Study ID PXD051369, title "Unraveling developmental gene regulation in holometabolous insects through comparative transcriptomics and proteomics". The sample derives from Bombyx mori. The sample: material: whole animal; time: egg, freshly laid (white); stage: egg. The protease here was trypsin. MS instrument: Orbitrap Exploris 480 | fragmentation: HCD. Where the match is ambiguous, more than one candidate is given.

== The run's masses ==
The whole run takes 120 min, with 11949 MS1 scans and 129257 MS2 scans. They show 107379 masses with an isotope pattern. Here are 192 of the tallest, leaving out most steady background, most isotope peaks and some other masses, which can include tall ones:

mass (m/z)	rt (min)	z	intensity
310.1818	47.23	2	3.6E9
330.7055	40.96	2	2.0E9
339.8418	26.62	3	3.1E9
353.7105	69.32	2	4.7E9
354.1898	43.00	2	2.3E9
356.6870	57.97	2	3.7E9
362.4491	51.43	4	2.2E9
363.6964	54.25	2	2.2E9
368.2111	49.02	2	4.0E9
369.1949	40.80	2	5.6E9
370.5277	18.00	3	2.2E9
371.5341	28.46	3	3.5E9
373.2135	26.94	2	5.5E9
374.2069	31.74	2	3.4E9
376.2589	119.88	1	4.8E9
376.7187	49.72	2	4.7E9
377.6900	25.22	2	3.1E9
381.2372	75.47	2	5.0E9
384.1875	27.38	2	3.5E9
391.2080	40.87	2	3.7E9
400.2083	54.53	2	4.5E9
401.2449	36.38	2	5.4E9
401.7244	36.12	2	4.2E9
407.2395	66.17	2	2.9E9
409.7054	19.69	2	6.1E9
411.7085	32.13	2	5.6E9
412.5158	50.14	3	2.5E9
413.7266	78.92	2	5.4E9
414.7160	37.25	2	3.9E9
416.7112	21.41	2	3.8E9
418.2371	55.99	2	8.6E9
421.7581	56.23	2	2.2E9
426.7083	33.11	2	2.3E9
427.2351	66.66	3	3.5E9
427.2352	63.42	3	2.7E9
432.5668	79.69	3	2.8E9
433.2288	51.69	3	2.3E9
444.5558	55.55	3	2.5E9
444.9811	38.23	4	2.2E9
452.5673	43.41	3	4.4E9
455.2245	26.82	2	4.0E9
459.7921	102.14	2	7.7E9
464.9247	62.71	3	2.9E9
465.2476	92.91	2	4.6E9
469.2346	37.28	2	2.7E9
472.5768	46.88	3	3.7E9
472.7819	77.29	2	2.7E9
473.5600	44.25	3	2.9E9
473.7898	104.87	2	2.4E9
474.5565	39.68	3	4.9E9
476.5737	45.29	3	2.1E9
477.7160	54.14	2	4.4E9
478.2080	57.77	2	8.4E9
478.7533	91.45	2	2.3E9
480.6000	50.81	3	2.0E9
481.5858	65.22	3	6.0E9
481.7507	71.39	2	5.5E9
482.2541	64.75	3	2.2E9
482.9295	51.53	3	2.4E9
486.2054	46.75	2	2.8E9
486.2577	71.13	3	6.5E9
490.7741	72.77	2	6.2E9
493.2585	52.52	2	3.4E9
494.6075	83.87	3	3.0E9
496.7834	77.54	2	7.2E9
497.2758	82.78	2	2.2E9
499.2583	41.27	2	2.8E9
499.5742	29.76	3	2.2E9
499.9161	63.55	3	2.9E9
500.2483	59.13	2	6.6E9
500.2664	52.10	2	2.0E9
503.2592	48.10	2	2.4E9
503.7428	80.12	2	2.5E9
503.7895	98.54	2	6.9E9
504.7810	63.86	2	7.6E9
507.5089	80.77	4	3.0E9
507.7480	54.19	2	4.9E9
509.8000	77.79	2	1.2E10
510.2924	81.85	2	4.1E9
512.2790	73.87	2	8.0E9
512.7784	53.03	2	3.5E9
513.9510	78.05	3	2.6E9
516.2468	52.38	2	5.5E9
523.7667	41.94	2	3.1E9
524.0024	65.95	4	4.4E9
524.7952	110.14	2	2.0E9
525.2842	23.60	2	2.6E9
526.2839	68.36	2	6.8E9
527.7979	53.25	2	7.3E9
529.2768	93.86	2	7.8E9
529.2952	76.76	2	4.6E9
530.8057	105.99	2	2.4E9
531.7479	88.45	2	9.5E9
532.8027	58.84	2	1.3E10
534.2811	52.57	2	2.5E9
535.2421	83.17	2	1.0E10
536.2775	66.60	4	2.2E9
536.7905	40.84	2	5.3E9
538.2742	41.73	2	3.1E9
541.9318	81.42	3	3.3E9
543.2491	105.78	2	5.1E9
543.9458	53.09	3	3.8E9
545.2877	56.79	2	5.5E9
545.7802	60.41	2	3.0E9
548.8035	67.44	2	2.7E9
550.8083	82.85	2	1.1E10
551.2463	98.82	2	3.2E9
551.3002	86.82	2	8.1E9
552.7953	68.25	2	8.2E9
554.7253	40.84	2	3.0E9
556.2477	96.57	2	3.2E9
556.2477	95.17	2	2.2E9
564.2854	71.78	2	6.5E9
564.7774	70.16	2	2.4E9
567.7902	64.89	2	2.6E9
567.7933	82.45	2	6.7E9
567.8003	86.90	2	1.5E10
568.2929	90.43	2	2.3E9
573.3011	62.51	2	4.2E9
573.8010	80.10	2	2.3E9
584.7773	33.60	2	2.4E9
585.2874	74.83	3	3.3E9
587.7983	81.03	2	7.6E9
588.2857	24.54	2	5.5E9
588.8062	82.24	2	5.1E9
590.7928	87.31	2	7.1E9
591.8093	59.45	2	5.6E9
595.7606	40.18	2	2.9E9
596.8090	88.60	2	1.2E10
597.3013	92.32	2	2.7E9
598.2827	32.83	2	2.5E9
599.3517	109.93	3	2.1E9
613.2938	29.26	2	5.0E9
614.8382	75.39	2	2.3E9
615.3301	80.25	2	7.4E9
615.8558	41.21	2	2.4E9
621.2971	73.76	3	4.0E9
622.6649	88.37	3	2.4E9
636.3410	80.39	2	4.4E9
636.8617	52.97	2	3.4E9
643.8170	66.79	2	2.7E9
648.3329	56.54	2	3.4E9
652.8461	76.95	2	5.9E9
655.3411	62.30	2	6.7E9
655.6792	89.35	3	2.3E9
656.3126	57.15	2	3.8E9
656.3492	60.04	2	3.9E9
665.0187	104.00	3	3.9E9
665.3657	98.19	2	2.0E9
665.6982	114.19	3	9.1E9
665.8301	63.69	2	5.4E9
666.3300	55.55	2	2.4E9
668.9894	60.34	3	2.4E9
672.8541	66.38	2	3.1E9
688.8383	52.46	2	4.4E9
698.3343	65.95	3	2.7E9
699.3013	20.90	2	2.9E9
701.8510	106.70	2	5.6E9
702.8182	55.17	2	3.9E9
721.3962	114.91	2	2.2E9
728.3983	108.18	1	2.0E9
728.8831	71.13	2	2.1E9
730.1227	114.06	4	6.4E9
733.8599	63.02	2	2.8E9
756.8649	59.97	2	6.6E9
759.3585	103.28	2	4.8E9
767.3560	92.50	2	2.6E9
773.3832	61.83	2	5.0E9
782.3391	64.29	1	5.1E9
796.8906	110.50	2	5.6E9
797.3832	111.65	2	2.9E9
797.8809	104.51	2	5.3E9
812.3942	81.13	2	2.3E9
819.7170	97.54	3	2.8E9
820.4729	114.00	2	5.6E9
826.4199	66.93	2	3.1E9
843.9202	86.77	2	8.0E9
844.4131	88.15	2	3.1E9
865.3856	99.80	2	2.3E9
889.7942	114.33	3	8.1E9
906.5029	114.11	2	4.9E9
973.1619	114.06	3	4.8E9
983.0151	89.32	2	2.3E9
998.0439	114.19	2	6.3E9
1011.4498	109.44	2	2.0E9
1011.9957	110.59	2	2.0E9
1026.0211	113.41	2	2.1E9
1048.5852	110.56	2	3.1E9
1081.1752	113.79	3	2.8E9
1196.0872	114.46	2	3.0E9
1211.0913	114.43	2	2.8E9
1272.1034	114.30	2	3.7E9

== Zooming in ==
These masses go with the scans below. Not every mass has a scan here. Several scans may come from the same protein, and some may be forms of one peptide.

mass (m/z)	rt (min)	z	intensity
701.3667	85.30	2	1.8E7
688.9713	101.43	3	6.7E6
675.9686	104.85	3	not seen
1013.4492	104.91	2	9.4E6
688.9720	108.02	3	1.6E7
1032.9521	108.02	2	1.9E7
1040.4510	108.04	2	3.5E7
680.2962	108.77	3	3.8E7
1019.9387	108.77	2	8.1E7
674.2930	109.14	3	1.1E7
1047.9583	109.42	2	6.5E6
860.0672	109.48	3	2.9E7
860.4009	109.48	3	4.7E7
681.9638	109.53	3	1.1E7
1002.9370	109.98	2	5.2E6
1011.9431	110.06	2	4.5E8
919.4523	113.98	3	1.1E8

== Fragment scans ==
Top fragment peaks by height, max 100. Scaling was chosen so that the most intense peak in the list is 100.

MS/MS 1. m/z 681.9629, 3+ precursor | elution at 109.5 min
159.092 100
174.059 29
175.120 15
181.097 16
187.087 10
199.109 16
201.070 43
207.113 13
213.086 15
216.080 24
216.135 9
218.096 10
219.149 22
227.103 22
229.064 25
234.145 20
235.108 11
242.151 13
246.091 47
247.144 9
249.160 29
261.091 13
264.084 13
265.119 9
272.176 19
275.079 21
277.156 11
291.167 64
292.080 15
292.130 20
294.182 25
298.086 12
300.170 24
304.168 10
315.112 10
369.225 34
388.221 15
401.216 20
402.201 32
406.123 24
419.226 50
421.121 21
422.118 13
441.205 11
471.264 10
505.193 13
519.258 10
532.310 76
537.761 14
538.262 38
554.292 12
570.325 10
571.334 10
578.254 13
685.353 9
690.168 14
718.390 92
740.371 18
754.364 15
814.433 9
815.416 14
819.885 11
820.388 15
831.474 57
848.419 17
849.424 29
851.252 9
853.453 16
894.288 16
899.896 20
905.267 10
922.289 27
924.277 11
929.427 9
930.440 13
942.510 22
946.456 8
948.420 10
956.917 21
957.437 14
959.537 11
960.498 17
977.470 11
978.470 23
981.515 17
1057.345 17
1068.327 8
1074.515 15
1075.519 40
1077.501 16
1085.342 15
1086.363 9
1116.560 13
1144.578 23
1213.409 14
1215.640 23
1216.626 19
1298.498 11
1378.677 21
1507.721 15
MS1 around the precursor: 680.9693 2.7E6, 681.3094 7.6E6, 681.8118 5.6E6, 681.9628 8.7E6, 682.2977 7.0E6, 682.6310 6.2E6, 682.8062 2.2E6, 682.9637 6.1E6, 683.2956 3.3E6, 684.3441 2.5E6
Hits:
#1 MNC[+57.0215]MEYAYQLWLQGSK plus a sodium ion in place of a proton (+21.982 Da), site not determined (90%)
Protein: Low molecular mass lipoprotein 3 (LP3, Q00802) (or a close relative)
Matched peaks:
159.092 → imm(W)
718.390 → y6
532.310 → y5
291.167 → y3
831.474 → y7
419.226 → y4
246.091 → b2
402.201 → y4-NH3
922.289 → b7
229.064 → b2-NH3
300.170 → internal LW
406.123 → b3
942.510 → y8-NH3
956.917 → y15++
292.130 → internal YQ
899.896 → y14++
234.145 → y2
401.216 → y4-H2O
272.176 → internal LW-CO
894.288 → a7
754.364 → y12++
1085.342 → b8
820.388 → y13++ iso1
1507.721 → y12
292.080 → internal C[+57.0215]M
1213.409 → b9
242.151 → internal QL
264.084 → internal C[+57.0215]M-CO
207.113 → internal YA-CO
959.537 → y8
819.885 → y13++
235.108 → internal YA
218.096 → a2
471.264 → y8-H2O++
905.267 → b7-NH3
851.252 → b6
216.135 → y2-H2O
1068.327 → b8-NH3

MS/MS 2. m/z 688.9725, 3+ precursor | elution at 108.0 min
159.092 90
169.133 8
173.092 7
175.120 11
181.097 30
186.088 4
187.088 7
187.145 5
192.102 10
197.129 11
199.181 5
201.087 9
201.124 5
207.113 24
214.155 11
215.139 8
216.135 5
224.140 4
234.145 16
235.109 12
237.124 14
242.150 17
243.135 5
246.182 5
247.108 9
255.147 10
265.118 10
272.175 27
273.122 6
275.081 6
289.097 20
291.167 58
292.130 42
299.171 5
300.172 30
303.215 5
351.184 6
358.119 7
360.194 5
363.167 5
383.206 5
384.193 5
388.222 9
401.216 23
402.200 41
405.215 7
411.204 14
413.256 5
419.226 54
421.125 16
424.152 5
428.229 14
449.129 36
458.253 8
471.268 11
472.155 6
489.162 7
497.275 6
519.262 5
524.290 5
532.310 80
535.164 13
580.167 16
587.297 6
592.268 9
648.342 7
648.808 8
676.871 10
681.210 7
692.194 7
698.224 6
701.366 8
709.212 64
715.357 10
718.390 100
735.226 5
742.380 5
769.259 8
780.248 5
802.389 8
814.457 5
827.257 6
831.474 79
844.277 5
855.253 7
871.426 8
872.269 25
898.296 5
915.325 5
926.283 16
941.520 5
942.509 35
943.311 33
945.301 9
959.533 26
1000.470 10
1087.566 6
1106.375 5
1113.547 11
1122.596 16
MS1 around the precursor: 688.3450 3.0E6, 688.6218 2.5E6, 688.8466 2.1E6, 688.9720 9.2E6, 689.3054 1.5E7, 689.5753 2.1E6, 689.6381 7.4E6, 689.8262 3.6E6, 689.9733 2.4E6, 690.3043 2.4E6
Compared with scan 1, this peptide measures about 21.03 Da heavier. Recurring here: scan 1's y2, y3, y4, y5, y6, y7 and y8. Moved by the same mass: that scan's b6 to 872.269, b7 to 943.311, b8 to 1106.375.
Hits:
#1 [+43.0058]-MNC[+57.0215]MEYAYQLWLQGSK (85%)
Protein: Low molecular mass lipoprotein 3 (LP3, Q00802) (or a close relative)
Matched peaks:
718.390 → y6
159.092 → imm(W)
532.310 → y5
831.474 → y7
709.212 → b5
291.167 → y3
419.226 → y4
292.130 → internal YQ
402.200 → y4-NH3
449.129 → b3
942.509 → y8-NH3
943.311 → b7
300.172 → internal LW
272.175 → internal LW-CO
959.533 → y8
872.269 → b6
207.113 → internal YA-CO
401.216 → y4-H2O
289.097 → b2
242.150 → internal QL
234.145 → y2
421.125 → internal C[+57.0215]ME
580.167 → b4
1122.596 → y9
926.283 → b7-NH3
428.229 → internal QLW
535.164 → internal NC[+57.0215]ME
235.109 → internal YA
471.268 → y8-H2O++
214.155 → internal QL-CO
701.366 → y6-NH3
405.215 → internal YQL
855.253 → b6-NH3
273.122 → internal QGS
275.081 → internal NC[+57.0215]
351.184 → y6-NH3++
844.277 → a6
363.167 → internal AYQ
299.171 → internal LQG
1106.375 → b8
941.520 → y8-H2O
216.135 → y2-H2O
424.152 → internal MEY
413.256 → internal LWL
186.088 → internal QG

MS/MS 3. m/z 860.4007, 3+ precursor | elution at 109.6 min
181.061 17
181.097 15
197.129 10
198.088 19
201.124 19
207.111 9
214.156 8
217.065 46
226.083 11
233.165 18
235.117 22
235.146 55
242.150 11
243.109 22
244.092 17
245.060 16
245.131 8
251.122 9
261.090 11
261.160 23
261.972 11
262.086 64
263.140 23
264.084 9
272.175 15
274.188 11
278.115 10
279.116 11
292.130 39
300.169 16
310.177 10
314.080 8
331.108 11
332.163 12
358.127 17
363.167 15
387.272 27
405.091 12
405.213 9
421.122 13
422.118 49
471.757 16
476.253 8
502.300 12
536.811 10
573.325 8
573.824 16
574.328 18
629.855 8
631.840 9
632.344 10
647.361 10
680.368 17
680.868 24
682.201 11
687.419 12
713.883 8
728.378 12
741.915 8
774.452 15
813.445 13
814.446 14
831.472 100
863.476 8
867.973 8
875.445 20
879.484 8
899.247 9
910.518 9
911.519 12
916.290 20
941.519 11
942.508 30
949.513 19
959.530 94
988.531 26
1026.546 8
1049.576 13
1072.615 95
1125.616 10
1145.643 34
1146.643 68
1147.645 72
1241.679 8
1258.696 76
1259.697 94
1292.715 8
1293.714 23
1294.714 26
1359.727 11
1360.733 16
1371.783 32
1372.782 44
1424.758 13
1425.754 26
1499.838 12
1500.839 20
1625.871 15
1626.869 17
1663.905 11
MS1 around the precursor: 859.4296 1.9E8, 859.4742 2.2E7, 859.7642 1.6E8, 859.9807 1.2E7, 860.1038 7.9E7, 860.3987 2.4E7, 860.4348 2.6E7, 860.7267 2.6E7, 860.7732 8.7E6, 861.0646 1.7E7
Hits:
#1 M[+15.9949]NC[+57.0215]MEYAYQLWLQGSK[+58.0055]DIVR (50%)
Protein: Low molecular mass lipoprotein 3 (LP3, Q00802) (or a close relative), if the peptide is right
Matched peaks:
1259.697 → y10
262.086 → b2
422.118 → b3
1372.782 → y11
942.508 → y8-H2O
387.272 → y3
916.290 → b7
1500.839 → y12
198.088 → b2-CH4SO
245.060 → b2-NH3
471.757 → y8-H2O++
363.167 → internal AYQ
814.446 → y7-H2O
421.122 → internal C[+57.0215]ME
502.300 → y4
405.091 → b3-NH3
274.188 → y2
1663.905 → y13
682.201 → b5
405.213 → internal YQL
867.973 → y14++
476.253 → internal AYQL
1241.679 → y10-H2O
741.915 → y12-H2O++

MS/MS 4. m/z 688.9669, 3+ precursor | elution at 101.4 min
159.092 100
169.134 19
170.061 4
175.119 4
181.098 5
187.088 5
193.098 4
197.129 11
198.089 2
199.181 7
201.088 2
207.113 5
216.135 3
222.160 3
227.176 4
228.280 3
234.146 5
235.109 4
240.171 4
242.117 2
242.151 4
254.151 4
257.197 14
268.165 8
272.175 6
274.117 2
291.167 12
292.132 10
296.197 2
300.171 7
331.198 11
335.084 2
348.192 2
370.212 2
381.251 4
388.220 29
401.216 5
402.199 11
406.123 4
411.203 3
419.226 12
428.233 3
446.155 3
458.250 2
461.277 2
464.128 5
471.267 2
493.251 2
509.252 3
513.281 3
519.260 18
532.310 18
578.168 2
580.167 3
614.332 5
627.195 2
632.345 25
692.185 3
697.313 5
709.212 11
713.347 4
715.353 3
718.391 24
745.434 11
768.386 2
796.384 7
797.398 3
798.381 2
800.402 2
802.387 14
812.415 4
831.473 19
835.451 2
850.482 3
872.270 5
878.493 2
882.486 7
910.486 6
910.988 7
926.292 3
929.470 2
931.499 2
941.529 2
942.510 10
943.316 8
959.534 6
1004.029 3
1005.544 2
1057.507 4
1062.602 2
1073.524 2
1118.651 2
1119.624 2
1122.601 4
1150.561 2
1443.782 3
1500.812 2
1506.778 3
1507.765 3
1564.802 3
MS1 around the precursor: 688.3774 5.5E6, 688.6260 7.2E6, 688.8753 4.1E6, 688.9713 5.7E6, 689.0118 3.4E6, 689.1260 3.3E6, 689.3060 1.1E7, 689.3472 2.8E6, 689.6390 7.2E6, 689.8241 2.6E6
The same precursor as scan 2, but 7 min earlier. The peaks in common include scan 2's y2, y3, y4, y5, y6, y7, y8 and y9.
Hits:
#1 [+43.0058]-MNC[+57.0215]MEYAYQLWLQGSK (55%)
Protein: Low molecular mass lipoprotein 3 (LP3, Q00802) (or a close relative), if the peptide is right
Matched peaks:
159.092 → imm(W)
718.391 → y6
831.473 → y7
532.310 → y5
291.167 → y3
419.226 → y4
709.212 → b5
402.199 → y4-NH3
942.510 → y8-NH3
943.316 → b7
959.534 → y8
872.270 → b6
234.146 → y2
401.216 → y4-H2O
406.123 → internal NC[+57.0215]M
1122.601 → y9
428.233 → internal QLW
580.167 → b4
926.292 → b7-NH3
692.185 → b5-NH3
216.135 → y2-H2O
471.267 → y8-H2O++
941.529 → y8-H2O

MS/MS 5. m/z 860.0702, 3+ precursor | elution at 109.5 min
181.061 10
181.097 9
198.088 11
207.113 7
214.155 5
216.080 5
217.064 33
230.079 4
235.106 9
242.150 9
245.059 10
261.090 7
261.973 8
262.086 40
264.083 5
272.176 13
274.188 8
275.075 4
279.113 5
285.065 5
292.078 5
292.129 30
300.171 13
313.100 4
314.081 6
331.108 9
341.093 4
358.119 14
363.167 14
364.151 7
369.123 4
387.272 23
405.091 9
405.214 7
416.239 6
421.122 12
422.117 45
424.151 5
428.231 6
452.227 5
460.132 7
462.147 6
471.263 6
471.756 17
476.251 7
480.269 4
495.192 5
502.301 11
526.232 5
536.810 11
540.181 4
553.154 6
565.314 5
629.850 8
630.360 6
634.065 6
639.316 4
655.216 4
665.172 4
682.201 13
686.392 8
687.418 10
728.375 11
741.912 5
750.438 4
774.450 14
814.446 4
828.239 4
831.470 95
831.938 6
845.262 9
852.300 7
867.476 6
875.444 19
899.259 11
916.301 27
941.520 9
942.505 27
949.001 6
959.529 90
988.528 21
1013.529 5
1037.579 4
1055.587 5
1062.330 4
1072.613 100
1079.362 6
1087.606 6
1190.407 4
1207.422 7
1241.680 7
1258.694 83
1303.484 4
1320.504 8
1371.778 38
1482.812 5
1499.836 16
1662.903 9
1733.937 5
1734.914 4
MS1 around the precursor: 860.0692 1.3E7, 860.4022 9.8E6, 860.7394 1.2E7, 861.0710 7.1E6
Hits:
#1 M[+15.9949]NC[+57.0215]MEYAYQLWLQGSK[+57.0215]DIVR (90%)
Protein: Low molecular mass lipoprotein 3 (LP3, Q00802) (or a close relative)
Matched peaks:
1072.613 → y9
831.470 → y7
959.529 → y8
1258.694 → y10
422.117 → b3
262.086 → b2
1371.778 → y11
292.129 → internal YQ
942.505 → y8-NH3
916.301 → b7
387.272 → y3
471.756 → y8-NH3++
1499.836 → y12
774.450 → y6
358.119 → b3-CH4SO
363.167 → internal AYQ
300.171 → internal LW
682.201 → b5
272.176 → internal LW-CO
421.122 → internal C[+57.0215]ME
198.088 → b2-CH4SO
536.810 → y9++
502.301 → y4
687.418 → y5
245.059 → b2-NH3
235.106 → internal YA
242.150 → internal QL
1662.903 → y13
845.262 → b6
405.091 → b3-NH3
941.520 → y8-H2O
274.188 → y2
629.850 → y10++
1320.504 → b10
686.392 → y11++
405.214 → internal YQL
852.300 → b7-CH4SO
1207.422 → b9
261.090 → internal ME
364.151 → internal EYA
207.113 → internal YA-CO
476.251 → internal AYQL
1079.362 → b8
471.263 → y8-H2O++
867.476 → y14++
428.231 → internal QLW
553.154 → b4
949.001 → y15++
416.239 → y7++
741.912 → y12-NH3++
264.083 → internal C[+57.0215]M-CO
526.232 → internal YAYQ
292.078 → internal C[+57.0215]M
214.155 → internal QL-CO
495.192 → internal MEYA
1733.937 → y14
1055.587 → y9-NH3
424.151 → internal MEY
1013.529 → y16++
1482.812 → y12-NH3
665.172 → b5-NH3
1062.330 → b8-NH3
480.269 → y8++
1190.407 → b9-NH3
828.239 → b6-NH3
814.446 → y7-NH3
1303.484 → b10-NH3

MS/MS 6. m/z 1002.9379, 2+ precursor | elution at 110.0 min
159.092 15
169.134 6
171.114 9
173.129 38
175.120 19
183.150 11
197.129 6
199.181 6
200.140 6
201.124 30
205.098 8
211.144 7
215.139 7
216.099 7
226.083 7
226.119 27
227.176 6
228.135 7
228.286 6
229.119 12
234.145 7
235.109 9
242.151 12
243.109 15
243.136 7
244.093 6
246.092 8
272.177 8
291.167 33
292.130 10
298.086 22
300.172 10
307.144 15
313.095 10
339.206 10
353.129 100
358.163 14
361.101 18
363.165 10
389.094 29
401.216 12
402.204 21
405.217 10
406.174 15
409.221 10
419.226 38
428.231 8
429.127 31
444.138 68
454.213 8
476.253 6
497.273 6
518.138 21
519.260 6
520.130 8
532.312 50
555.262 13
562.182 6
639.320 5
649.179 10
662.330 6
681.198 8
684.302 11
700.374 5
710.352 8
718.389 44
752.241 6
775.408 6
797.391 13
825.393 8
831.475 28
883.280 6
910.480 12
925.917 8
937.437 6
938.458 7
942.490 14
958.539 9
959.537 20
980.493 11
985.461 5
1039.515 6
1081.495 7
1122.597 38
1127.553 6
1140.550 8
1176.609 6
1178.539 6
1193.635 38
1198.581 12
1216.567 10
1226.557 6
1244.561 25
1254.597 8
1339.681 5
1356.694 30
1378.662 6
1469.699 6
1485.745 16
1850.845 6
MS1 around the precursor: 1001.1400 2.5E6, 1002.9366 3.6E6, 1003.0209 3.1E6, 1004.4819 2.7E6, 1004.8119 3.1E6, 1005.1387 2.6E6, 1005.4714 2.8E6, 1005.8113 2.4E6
Relative to scan 1, the neutral mass is about 39.01 Da lighter. Shared peaks include that scan's y2, y3, y4, y5, y6, y7 and y8. Shifted by that mass: scan 1's b7 to 883.280.
Hits:
#1 MN[-17.0265]C[+57.0215]MEYAYQLWLQGSK (65%)
Protein: Low molecular mass lipoprotein 3 (LP3, Q00802) (or a close relative), if the peptide is right
Matched peaks:
532.312 → y5
718.389 → y6
419.226 → y4
1122.597 → y9
1193.635 → y10
291.167 → y3
1356.694 → y11
389.094 → b3
831.475 → y7
518.138 → internal N[-17.0265]C[+57.0215]ME
402.204 → y4-NH3
959.537 → y8
361.101 → a3
1485.745 → y12
159.092 → imm(W)
401.216 → y4-H2O
363.165 → internal AYQ
405.217 → internal YQL
649.179 → b5
428.231 → internal QLW
234.145 → y2
476.253 → internal AYQL
883.280 → b7
1176.609 → y10-NH3
1339.681 → y11-NH3
700.374 → y6-H2O

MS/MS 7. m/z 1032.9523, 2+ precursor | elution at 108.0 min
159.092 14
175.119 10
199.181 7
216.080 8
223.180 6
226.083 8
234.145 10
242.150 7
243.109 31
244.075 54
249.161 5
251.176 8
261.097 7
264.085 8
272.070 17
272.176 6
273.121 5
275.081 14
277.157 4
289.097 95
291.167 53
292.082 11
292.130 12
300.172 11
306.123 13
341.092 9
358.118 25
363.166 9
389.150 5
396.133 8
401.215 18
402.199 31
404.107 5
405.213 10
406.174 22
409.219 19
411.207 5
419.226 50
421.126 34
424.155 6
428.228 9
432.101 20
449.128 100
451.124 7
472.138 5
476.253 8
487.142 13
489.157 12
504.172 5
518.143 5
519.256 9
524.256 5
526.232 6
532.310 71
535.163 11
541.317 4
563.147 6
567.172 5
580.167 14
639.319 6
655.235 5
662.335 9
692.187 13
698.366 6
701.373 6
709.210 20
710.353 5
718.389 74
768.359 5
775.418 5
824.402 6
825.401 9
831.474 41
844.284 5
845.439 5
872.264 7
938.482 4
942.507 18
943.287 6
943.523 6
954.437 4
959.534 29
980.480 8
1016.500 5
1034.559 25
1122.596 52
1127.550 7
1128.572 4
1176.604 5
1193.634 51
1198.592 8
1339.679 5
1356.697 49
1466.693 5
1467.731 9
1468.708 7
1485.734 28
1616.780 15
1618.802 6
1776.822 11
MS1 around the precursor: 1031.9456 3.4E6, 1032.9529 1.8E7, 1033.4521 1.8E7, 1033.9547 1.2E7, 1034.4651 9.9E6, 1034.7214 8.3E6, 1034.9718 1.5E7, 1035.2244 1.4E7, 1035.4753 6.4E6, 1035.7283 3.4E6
The same neutral mass as scan 2, at another charge and at about the same time. Shared peaks include that scan's y2, y3, y4, y5, y6, y7, y8 and y9.
Hits:
#1 [+43.0058]-MNC[+57.0215]MEYAYQLWLQGSK (55%)
Protein: Low molecular mass lipoprotein 3 (LP3, Q00802) (or a close relative), if the peptide is right
Matched peaks:
449.128 → b3
289.097 → b2
718.389 → y6
532.310 → y5
291.167 → y3
1122.596 → y9
1193.634 → y10
419.226 → y4
1356.697 → y11
831.474 → y7
402.199 → y4-NH3
959.534 → y8
1485.734 → y12
709.210 → b5
432.101 → b3-NH3
401.215 → y4-H2O
942.507 → y8-NH3
272.070 → b2-NH3
1616.780 → y13
159.092 → imm(W)
580.167 → b4
275.081 → internal NC[+57.0215]
692.187 → b5-NH3
292.130 → internal YQ
300.172 → internal LW
1776.822 → y14
535.163 → internal NC[+57.0215]ME
405.213 → internal YQL
234.145 → y2
428.228 → internal QLW
1467.731 → y12-H2O
363.166 → internal AYQ
476.253 → internal AYQL
242.150 → internal QL
1468.708 → y12-NH3
526.232 → internal YAYQ
424.155 → internal MEY
563.147 → b4-NH3
272.176 → internal LW-CO
273.121 → internal QGS
1339.679 → y11-NH3
1176.604 → y10-NH3
541.317 → internal QLWL

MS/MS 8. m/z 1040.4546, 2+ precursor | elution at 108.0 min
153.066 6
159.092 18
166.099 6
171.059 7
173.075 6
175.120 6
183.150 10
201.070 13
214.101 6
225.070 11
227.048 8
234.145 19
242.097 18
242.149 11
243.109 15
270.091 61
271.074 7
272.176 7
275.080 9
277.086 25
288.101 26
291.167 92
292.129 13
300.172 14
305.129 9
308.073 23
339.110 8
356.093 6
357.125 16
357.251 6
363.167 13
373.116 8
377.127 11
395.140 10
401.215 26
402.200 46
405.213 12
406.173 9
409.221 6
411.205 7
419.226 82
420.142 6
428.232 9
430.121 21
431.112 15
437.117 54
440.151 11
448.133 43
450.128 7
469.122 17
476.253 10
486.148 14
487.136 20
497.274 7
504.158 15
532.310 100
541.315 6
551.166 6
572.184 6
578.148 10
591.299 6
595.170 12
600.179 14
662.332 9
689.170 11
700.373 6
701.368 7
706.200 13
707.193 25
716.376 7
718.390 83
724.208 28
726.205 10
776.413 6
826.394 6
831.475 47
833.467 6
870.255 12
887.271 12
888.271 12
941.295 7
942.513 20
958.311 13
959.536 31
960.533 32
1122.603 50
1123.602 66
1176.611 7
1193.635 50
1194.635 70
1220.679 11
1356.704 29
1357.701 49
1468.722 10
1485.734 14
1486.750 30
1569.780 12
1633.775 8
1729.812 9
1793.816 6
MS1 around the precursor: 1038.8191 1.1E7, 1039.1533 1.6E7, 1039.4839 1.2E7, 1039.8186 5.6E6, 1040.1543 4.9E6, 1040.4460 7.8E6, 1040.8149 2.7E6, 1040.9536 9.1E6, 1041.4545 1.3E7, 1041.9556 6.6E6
Hits: unknown

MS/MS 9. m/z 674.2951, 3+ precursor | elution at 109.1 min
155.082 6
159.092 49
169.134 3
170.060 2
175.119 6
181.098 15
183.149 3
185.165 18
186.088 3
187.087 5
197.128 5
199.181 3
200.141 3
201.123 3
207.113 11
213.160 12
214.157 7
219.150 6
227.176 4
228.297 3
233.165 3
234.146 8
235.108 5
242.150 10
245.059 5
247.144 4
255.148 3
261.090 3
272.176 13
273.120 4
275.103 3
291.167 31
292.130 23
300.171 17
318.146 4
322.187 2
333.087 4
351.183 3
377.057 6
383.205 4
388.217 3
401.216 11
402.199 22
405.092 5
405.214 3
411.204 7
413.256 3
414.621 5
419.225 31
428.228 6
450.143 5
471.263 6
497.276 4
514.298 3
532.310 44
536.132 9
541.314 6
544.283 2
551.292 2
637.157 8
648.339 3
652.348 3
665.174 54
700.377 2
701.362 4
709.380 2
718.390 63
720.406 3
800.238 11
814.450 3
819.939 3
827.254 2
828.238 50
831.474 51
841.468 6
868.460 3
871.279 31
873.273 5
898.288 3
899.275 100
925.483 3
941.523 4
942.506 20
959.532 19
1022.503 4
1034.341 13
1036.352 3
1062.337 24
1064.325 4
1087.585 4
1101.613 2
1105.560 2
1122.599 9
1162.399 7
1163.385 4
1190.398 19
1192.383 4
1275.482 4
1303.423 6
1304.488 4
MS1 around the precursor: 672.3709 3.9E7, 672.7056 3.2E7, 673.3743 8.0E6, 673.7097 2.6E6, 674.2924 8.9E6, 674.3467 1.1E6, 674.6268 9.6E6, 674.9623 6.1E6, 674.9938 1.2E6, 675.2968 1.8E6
Against scan 1, the neutral mass is about 23.00 Da lighter. Recurring here: that scan's y2, y3, y4, y5, y6, y7 and y8. Shifted by that mass: scan 1's b6 to 828.238, b7 to 899.275, b8 to 1062.337, b9 to 1190.398.
Hits:
#1 M[+15.9949]N[-17.0265]C[+57.0215]MEYAYQLWLQGSK (75%)
Protein: Low molecular mass lipoprotein 3 (LP3, Q00802) (or a close relative), if the peptide is right
Matched peaks:
899.275 → b7
718.390 → y6
665.174 → b5
831.474 → y7
828.238 → b6
159.092 → imm(W)
532.310 → y5
871.279 → a7
291.167 → y3
419.225 → y4
1062.337 → b8
292.130 → internal YQ
402.199 → y4-NH3
942.506 → y8-NH3
1190.398 → b9
959.532 → y8
300.171 → internal LW
1034.341 → a8
272.176 → internal LW-CO
800.238 → a6
401.216 → y4-H2O
207.113 → internal YA-CO
242.150 → internal QL
536.132 → b4
1122.599 → y9
234.146 → y2
1162.399 → a9
214.157 → internal QL-CO
471.263 → y8-H2O++
428.228 → internal QLW
541.314 → internal QLWL
405.092 → b3
235.108 → internal YA
245.059 → b2
273.120 → internal QGS
701.362 → y6-NH3
941.523 → y8-H2O
405.214 → internal YQL
514.298 → y5-H2O
186.088 → internal QG
351.183 → y6-NH3++
413.256 → internal LWL
814.450 → y7-NH3
261.090 → internal ME
700.377 → y6-H2O
1105.560 → y9-NH3

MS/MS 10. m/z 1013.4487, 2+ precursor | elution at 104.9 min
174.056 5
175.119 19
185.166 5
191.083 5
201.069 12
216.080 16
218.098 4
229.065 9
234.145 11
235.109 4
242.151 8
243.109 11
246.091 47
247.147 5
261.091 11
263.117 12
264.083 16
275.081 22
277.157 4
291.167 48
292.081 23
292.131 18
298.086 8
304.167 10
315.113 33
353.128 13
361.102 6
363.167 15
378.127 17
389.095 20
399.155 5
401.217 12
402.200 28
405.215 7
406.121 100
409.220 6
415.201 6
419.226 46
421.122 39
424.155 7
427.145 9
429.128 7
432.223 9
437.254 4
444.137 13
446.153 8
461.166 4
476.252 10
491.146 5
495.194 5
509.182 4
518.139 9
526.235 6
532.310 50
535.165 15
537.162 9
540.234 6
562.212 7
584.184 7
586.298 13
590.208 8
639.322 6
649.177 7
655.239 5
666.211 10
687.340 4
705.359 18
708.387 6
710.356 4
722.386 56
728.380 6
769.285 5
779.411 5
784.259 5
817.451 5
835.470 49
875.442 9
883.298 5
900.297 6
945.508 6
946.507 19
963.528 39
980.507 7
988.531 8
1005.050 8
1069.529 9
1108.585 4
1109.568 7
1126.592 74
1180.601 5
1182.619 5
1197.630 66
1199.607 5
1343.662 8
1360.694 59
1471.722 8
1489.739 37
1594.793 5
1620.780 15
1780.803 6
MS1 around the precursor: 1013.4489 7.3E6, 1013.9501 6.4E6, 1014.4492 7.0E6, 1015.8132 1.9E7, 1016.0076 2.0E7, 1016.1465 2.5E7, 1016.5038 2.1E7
Against scan 1, the neutral mass is about 17.98 Da lighter. The peaks in common include that scan's b2, b3, y2, y3, y4 and y5. Moved by the same mass: scan 1's y12 to 1489.739.
Hits:
#1 MNC[+57.0215]MEYAYQLW[+3.9949]LQGSK (90%)
Protein: Low molecular mass lipoprotein 3 (LP3, Q00802) (or a close relative)
Matched peaks:
406.121 → b3
1126.592 → y9
1197.630 → y10
1360.694 → y11
722.386 → y6
532.310 → y5
835.470 → y7
291.167 → y3
246.091 → b2
419.226 → y4
963.528 → y8
421.122 → internal C[+57.0215]ME
1489.739 → y12
402.200 → y4-NH3
292.081 → internal C[+57.0215]M
275.081 → internal NC[+57.0215]
389.095 → b3-NH3
946.507 → y8-NH3
705.359 → y6-NH3
292.131 → internal YQ
378.127 → a3
264.083 → internal C[+57.0215]M-CO
535.165 → internal NC[+57.0215]ME
1620.780 → y13
363.167 → internal AYQ
401.217 → y4-H2O
261.091 → internal ME
234.145 → y2
666.211 → b5
304.167 → internal LW[+3.9949]
476.252 → internal AYQL
432.223 → internal QLW[+3.9949]
229.065 → b2-NH3
537.162 → b4
1471.722 → y12-H2O
1343.662 → y11-NH3
242.151 → internal QL
649.177 → b5-NH3
1109.568 → y9-NH3
405.215 → internal YQL
584.184 → internal C[+57.0215]MEY
424.155 → internal MEY
1780.803 → y14
1180.601 → y10-NH3
495.194 → internal MEYA
817.451 → y7-H2O
1108.585 → y9-H2O
218.098 → a2
235.109 → internal YA

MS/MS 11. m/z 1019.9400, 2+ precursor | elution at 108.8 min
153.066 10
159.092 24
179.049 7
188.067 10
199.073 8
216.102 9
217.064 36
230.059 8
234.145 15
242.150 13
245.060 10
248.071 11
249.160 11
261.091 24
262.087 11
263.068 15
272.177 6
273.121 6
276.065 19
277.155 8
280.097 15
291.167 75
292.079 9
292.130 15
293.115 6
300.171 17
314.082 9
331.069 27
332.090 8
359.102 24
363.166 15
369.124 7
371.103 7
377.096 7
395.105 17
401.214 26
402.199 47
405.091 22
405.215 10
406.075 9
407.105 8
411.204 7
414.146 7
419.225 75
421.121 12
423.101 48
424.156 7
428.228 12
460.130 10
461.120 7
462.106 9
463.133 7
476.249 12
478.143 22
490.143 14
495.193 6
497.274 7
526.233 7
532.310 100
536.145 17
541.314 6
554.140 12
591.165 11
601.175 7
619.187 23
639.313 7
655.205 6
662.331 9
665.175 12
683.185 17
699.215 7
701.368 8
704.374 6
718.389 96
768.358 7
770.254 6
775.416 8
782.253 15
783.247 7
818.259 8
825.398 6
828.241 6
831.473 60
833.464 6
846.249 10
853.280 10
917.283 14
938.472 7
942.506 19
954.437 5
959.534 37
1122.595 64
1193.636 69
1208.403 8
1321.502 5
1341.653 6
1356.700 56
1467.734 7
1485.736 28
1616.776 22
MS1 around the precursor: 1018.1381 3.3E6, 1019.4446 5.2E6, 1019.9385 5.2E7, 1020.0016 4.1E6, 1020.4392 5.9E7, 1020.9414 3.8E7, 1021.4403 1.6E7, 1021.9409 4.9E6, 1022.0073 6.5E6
Against scan 1, the neutral mass is about 5.00 Da lighter. The peaks in common include that scan's y2, y3, y4, y5, y6, y7 and y8. Shifted by that mass: that scan's b6 to 846.249, b7 to 917.283, b9 to 1208.403.
Hits:
#1 M[+15.9949]N[+0.9840]C[+57.0215]MEYAYQLWLQGSK (99%)
Protein: Low molecular mass lipoprotein 3 (LP3, Q00802) (or a close relative)
Matched peaks:
532.310 → y5
718.389 → y6
291.167 → y3
419.225 → y4
1193.636 → y10
1122.595 → y9
831.473 → y7
1356.700 → y11
423.101 → b3
402.199 → y4-NH3
959.534 → y8
1485.736 → y12
401.214 → y4-H2O
159.092 → imm(W)
359.102 → b3-CH4SO
261.091 → internal ME
619.187 → b5-CH4SO
405.091 → b3-H2O
1616.776 → y13
942.506 → y8-NH3
276.065 → internal N[+0.9840]C[+57.0215]
395.105 → a3
536.145 → internal N[+0.9840]C[+57.0215]ME
683.185 → b5
300.171 → internal LW
234.145 → y2
292.130 → internal YQ
363.166 → internal AYQ
263.068 → b2
782.253 → b6-CH4SO
490.143 → b4-CH4SO
917.283 → b7
242.150 → internal QL
665.175 → b5-H2O
554.140 → b4
421.121 → internal C[+57.0215]ME
476.249 → internal AYQL
428.228 → internal QLW
248.071 → internal N[+0.9840]C[+57.0215]-CO
405.215 → internal YQL
245.060 → b2-H2O
846.249 → b6
292.079 → internal C[+57.0215]M
406.075 → b3-NH3
407.105 → internal N[+0.9840]C[+57.0215]M
1208.403 → b9
199.073 → b2-CH4SO
701.368 → y6-NH3
1467.734 → y12-H2O
526.233 → internal YAYQ
424.156 → internal MEY
828.241 → b6-H2O
495.193 → internal MEYA
272.177 → internal LW-CO
541.314 → internal QLWL
293.115 → internal EY
273.121 → internal QGS
1321.502 → b10

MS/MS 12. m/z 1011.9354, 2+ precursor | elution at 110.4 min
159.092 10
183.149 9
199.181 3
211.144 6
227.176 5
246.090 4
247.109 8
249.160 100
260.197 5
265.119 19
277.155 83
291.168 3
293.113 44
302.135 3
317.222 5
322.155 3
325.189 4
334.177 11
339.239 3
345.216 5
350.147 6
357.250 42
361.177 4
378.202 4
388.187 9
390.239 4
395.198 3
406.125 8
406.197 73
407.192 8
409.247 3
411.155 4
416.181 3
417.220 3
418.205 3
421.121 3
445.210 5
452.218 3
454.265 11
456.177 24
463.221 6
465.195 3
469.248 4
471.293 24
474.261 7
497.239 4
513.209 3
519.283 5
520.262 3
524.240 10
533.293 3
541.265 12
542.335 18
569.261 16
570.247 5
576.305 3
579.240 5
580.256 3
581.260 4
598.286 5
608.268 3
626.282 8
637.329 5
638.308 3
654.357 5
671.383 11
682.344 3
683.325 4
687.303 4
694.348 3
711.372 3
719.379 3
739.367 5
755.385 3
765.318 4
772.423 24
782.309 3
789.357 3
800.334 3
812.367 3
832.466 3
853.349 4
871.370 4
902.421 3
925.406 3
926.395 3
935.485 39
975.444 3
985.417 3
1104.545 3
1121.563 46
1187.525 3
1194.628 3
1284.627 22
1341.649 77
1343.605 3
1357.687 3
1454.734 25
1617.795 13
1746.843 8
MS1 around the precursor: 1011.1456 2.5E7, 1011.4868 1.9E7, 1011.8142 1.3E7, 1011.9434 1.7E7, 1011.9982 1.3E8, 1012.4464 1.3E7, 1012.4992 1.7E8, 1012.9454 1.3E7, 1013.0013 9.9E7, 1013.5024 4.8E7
Hits: unassigned

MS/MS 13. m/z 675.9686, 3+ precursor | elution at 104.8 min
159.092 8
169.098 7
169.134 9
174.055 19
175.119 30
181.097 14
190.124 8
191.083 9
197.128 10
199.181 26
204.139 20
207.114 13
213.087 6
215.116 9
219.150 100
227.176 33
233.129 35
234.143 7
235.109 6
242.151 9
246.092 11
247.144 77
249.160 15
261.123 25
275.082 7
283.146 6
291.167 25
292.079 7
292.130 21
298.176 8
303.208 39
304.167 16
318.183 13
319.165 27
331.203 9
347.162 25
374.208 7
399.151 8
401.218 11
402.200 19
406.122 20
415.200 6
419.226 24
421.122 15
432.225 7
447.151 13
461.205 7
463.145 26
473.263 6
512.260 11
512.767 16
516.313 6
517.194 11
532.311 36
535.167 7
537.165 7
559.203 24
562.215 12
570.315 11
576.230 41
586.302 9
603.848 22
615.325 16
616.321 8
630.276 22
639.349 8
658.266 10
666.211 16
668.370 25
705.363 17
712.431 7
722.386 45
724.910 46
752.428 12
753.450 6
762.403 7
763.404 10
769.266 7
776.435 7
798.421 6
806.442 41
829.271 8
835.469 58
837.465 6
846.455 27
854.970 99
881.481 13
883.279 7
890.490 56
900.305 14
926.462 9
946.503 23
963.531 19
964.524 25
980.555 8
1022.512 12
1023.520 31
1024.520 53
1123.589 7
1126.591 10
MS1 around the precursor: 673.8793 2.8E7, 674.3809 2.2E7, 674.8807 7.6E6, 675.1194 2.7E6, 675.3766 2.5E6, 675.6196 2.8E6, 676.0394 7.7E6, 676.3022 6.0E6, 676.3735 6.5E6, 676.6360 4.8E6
Same neutral mass as scan 10, at another charge and at about the same time. Shared peaks include scan 10's y2, y3, y4, y5, y6, y7, y8 and y9.
Hits:
#1 MNC[+57.0215]MEYAYQLW[+3.9949]LQGSK (90%)
Protein: Low molecular mass lipoprotein 3 (LP3, Q00802) (or a close relative)
Matched peaks:
835.469 → y7
722.386 → y6
532.311 → y5
291.167 → y3
419.226 → y4
946.503 → y8-NH3
406.122 → b3
963.531 → y8
402.200 → y4-NH3
705.363 → y6-NH3
666.211 → b5
421.122 → internal C[+57.0215]ME
900.305 → b7
401.218 → y4-H2O
246.092 → b2
1126.591 → y9
159.092 → imm(W)
829.271 → b6
432.225 → internal QLW[+3.9949]
883.279 → b7-NH3
535.167 → internal NC[+57.0215]ME
537.165 → b4
234.143 → y2
473.263 → y8-H2O++

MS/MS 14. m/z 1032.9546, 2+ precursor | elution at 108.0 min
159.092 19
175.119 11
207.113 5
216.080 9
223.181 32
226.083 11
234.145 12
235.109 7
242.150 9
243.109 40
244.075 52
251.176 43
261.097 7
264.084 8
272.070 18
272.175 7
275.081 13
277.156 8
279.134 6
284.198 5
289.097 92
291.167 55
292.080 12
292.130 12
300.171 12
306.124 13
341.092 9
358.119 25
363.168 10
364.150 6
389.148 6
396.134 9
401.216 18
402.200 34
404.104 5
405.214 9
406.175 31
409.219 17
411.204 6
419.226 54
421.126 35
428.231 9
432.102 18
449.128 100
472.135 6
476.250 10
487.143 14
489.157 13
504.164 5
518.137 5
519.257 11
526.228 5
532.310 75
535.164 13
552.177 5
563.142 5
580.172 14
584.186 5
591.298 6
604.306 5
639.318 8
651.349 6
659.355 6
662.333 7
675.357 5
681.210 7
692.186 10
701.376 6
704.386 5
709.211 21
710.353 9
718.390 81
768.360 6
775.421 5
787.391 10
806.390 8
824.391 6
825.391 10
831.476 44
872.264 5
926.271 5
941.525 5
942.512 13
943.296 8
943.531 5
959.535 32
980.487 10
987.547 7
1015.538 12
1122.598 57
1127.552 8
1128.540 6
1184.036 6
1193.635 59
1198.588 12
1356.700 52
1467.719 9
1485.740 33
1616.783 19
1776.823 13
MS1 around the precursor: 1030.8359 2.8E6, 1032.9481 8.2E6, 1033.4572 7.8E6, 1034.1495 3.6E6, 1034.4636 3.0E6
Hits:
#1 [+43.0058]-MNC[+57.0215]MEYAYQLWLQGSK (40%)
Protein: Low molecular mass lipoprotein 3 (LP3, Q00802) (or a close relative), if the peptide is right
Matched peaks:
449.128 → b3
289.097 → b2
718.390 → y6
532.310 → y5
1193.635 → y10
1122.598 → y9
291.167 → y3
419.226 → y4
1356.700 → y11
831.476 → y7
402.200 → y4-NH3
1485.740 → y12
959.535 → y8
709.211 → b5
159.092 → imm(W)
1616.783 → y13
272.070 → b2-NH3
432.102 → b3-NH3
401.216 → y4-H2O
580.172 → b4
1776.823 → y14
275.081 → internal NC[+57.0215]
942.512 → y8-NH3
535.164 → internal NC[+57.0215]ME
292.130 → internal YQ
234.145 → y2
292.080 → internal C[+57.0215]M
300.171 → internal LW
363.168 → internal AYQ
476.250 → internal AYQL
692.186 → b5-NH3
242.150 → internal QL
1467.719 → y12-H2O
405.214 → internal YQL
428.231 → internal QLW
264.084 → internal C[+57.0215]M-CO
272.175 → internal LW-CO
235.109 → internal YA
591.298 → internal YQLW
364.150 → internal EYA
584.186 → internal C[+57.0215]MEY
941.525 → y8-H2O
563.142 → b4-NH3
207.113 → internal YA-CO
526.228 → internal YAYQ
552.177 → a4

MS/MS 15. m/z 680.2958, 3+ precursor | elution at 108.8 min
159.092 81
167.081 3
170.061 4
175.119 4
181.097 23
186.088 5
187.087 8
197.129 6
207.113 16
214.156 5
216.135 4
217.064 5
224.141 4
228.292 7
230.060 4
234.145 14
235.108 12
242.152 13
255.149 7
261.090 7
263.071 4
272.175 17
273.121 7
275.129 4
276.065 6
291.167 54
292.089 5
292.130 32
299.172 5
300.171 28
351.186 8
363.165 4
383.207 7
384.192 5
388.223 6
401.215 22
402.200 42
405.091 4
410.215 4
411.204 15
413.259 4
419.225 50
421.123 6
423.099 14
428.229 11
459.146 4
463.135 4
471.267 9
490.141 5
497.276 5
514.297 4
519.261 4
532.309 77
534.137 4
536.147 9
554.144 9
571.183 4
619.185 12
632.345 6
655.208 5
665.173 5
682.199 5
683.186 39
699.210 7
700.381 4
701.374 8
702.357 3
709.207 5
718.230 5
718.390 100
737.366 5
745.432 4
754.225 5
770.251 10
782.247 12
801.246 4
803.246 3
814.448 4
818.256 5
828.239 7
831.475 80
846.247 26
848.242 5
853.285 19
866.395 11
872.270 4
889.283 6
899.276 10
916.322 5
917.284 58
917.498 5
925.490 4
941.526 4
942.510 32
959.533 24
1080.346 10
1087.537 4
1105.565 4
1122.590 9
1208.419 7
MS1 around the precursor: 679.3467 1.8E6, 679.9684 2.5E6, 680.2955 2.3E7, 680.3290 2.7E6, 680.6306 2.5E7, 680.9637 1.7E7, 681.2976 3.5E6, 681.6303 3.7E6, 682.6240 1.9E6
Same neutral mass as scan 11, in a different charge state and at about the same time. The peaks in common include that scan's y2, y3, y4, y5, y6, y7, y8 and y9.
Hits:
#1 M[+15.9949]N[+0.9840]C[+57.0215]MEYAYQLWLQGSK (99%)
Protein: Low molecular mass lipoprotein 3 (LP3, Q00802) (or a close relative)
Matched peaks:
718.390 → y6
159.092 → imm(W)
831.475 → y7
532.309 → y5
917.284 → b7
291.167 → y3
419.225 → y4
402.200 → y4-NH3
683.186 → b5
292.130 → internal YQ
942.510 → y8-NH3
300.171 → internal LW
846.247 → b6
959.533 → y8
401.215 → y4-H2O
853.285 → b7-CH4SO
272.175 → internal LW-CO
207.113 → internal YA-CO
234.145 → y2
423.099 → b3
242.152 → internal QL
619.185 → b5-CH4SO
235.108 → internal YA
782.247 → b6-CH4SO
428.229 → internal QLW
899.276 → b7-H2O
1080.346 → b8
554.144 → b4
536.147 → internal N[+0.9840]C[+57.0215]ME
1122.590 → y9
471.267 → y8-H2O++
351.186 → y6-NH3++
261.090 → internal ME
828.239 → b6-H2O
273.121 → internal QGS
1208.419 → b9
276.065 → internal N[+0.9840]C[+57.0215]
421.123 → internal C[+57.0215]ME
818.256 → a6
186.088 → internal QG
490.141 → b4-CH4SO
214.156 → internal QL-CO
665.173 → b5-H2O
299.172 → internal LQG
814.448 → y7-NH3
263.071 → b2
405.091 → b3-H2O
363.165 → internal AYQ
700.381 → y6-H2O
216.135 → y2-H2O
514.297 → y5-H2O
1105.565 → y9-NH3
941.526 → y8-H2O

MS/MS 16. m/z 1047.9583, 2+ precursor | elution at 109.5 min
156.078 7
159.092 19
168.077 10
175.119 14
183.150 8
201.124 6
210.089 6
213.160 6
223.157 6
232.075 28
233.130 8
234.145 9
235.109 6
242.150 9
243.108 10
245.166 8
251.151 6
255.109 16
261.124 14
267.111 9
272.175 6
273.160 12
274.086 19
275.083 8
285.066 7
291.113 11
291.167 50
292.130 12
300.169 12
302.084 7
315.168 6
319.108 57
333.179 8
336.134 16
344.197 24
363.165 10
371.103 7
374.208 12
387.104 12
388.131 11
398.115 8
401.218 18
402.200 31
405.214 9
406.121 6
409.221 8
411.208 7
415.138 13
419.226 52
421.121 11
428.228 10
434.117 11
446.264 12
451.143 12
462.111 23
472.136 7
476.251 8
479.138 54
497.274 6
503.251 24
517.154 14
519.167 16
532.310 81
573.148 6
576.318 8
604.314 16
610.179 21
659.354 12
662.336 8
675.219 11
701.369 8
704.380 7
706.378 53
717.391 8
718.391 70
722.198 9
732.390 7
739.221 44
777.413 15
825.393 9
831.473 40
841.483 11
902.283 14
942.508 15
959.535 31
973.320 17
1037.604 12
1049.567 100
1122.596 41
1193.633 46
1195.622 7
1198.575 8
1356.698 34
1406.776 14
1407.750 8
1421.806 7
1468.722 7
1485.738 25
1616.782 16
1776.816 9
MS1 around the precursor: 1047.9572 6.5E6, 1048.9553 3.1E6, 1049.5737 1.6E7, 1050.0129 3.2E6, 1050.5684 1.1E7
Compared with scan 15, this peptide measures about 56.04 Da heavier. Recurring here: that scan's y2, y3, y4, y5, y6, y7, y8 and y9. Moved by the same mass: that scan's b2 to 319.108, b3 to 479.138, b4 to 610.179, b5 to 739.221, b6 to 902.283.
Hits:
#1 [+57.0215]-M[+15.9949]NC[+57.0215]MEYAYQLWLQGSK (70%)
Protein: Low molecular mass lipoprotein 3 (LP3, Q00802) (or a close relative), if the peptide is right
Matched peaks:
532.310 → y5
718.391 → y6
319.108 → b2
479.138 → b3
419.226 → y4
291.167 → y3
1193.633 → y10
739.221 → b5
1122.596 → y9
831.473 → y7
1356.698 → y11
402.200 → y4-NH3
959.535 → y8
1485.738 → y12
462.111 → b3-NH3
610.179 → b4
159.092 → imm(W)
401.218 → y4-H2O
973.320 → b7
255.109 → b2-CH4SO
1616.782 → y13
942.508 → y8-NH3
902.283 → b6
415.138 → b3-CH4SO
300.169 → internal LW
451.143 → a3
273.160 → y3-H2O
292.130 → internal YQ
291.113 → a2
675.219 → b5-CH4SO
421.121 → internal C[+57.0215]ME
363.165 → internal AYQ
428.228 → internal QLW
234.145 → y2
1776.816 → y14
722.198 → b5-NH3
242.150 → internal QL
405.214 → internal YQL
476.251 → internal AYQL
275.083 → internal NC[+57.0215]
701.369 → y6-NH3
1468.722 → y12-NH3
302.084 → b2-NH3
235.109 → internal YA
406.121 → internal NC[+57.0215]M
272.175 → internal LW-CO

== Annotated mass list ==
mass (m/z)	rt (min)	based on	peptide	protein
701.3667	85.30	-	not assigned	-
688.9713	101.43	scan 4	[+43.0058]-MNC[+57.0215]MEYAYQLWLQGSK (uncertain)	LP3 (or a close relative), if the peptide is right
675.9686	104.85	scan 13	MNC[+57.0215]MEYAYQLW[+3.9949]LQGSK	LP3 (or a close relative)
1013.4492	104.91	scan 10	MNC[+57.0215]MEYAYQLW[+3.9949]LQGSK	LP3 (or a close relative)
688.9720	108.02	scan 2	[+43.0058]-MNC[+57.0215]MEYAYQLWLQGSK	LP3 (or a close relative)
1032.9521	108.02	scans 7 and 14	[+43.0058]-MNC[+57.0215]MEYAYQLWLQGSK (uncertain)	LP3 (or a close relative), if the peptide is right
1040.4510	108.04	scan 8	not assigned	-
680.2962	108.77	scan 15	M[+15.9949]N[+0.9840]C[+57.0215]MEYAYQLWLQGSK	LP3 (or a close relative)
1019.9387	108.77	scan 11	M[+15.9949]N[+0.9840]C[+57.0215]MEYAYQLWLQGSK	LP3 (or a close relative)
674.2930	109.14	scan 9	M[+15.9949]N[-17.0265]C[+57.0215]MEYAYQLWLQGSK (uncertain)	LP3 (or a close relative), if the peptide is right
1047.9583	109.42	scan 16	[+57.0215]-M[+15.9949]NC[+57.0215]MEYAYQLWLQGSK (uncertain)	LP3 (or a close relative), if the peptide is right
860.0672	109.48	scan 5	M[+15.9949]NC[+57.0215]MEYAYQLWLQGSK[+57.0215]DIVR	LP3 (or a close relative)
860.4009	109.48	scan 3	M[+15.9949]NC[+57.0215]MEYAYQLWLQGSK[+58.0055]DIVR (only a guess)	LP3 (or a close relative), if the peptide is right
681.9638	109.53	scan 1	MNC[+57.0215]MEYAYQLWLQGSK + a sodium ion in place of a proton (+21.982 Da) (site open)	LP3 (or a close relative)
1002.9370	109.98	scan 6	MN[-17.0265]C[+57.0215]MEYAYQLWLQGSK (uncertain)	LP3 (or a close relative), if the peptide is right
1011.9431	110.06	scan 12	not assigned	-
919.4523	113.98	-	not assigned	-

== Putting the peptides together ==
- Scans 1, 2, 5, 10, 11, 13 and 15: 2 peptides of Low molecular mass lipoprotein 3 (LP3, Q00802). These scans cover residues 72-91 of its 256 residues. Each could also come from a close relative. Scans 3, 4, 6, 7, 9, 14 and 16 may belong here too.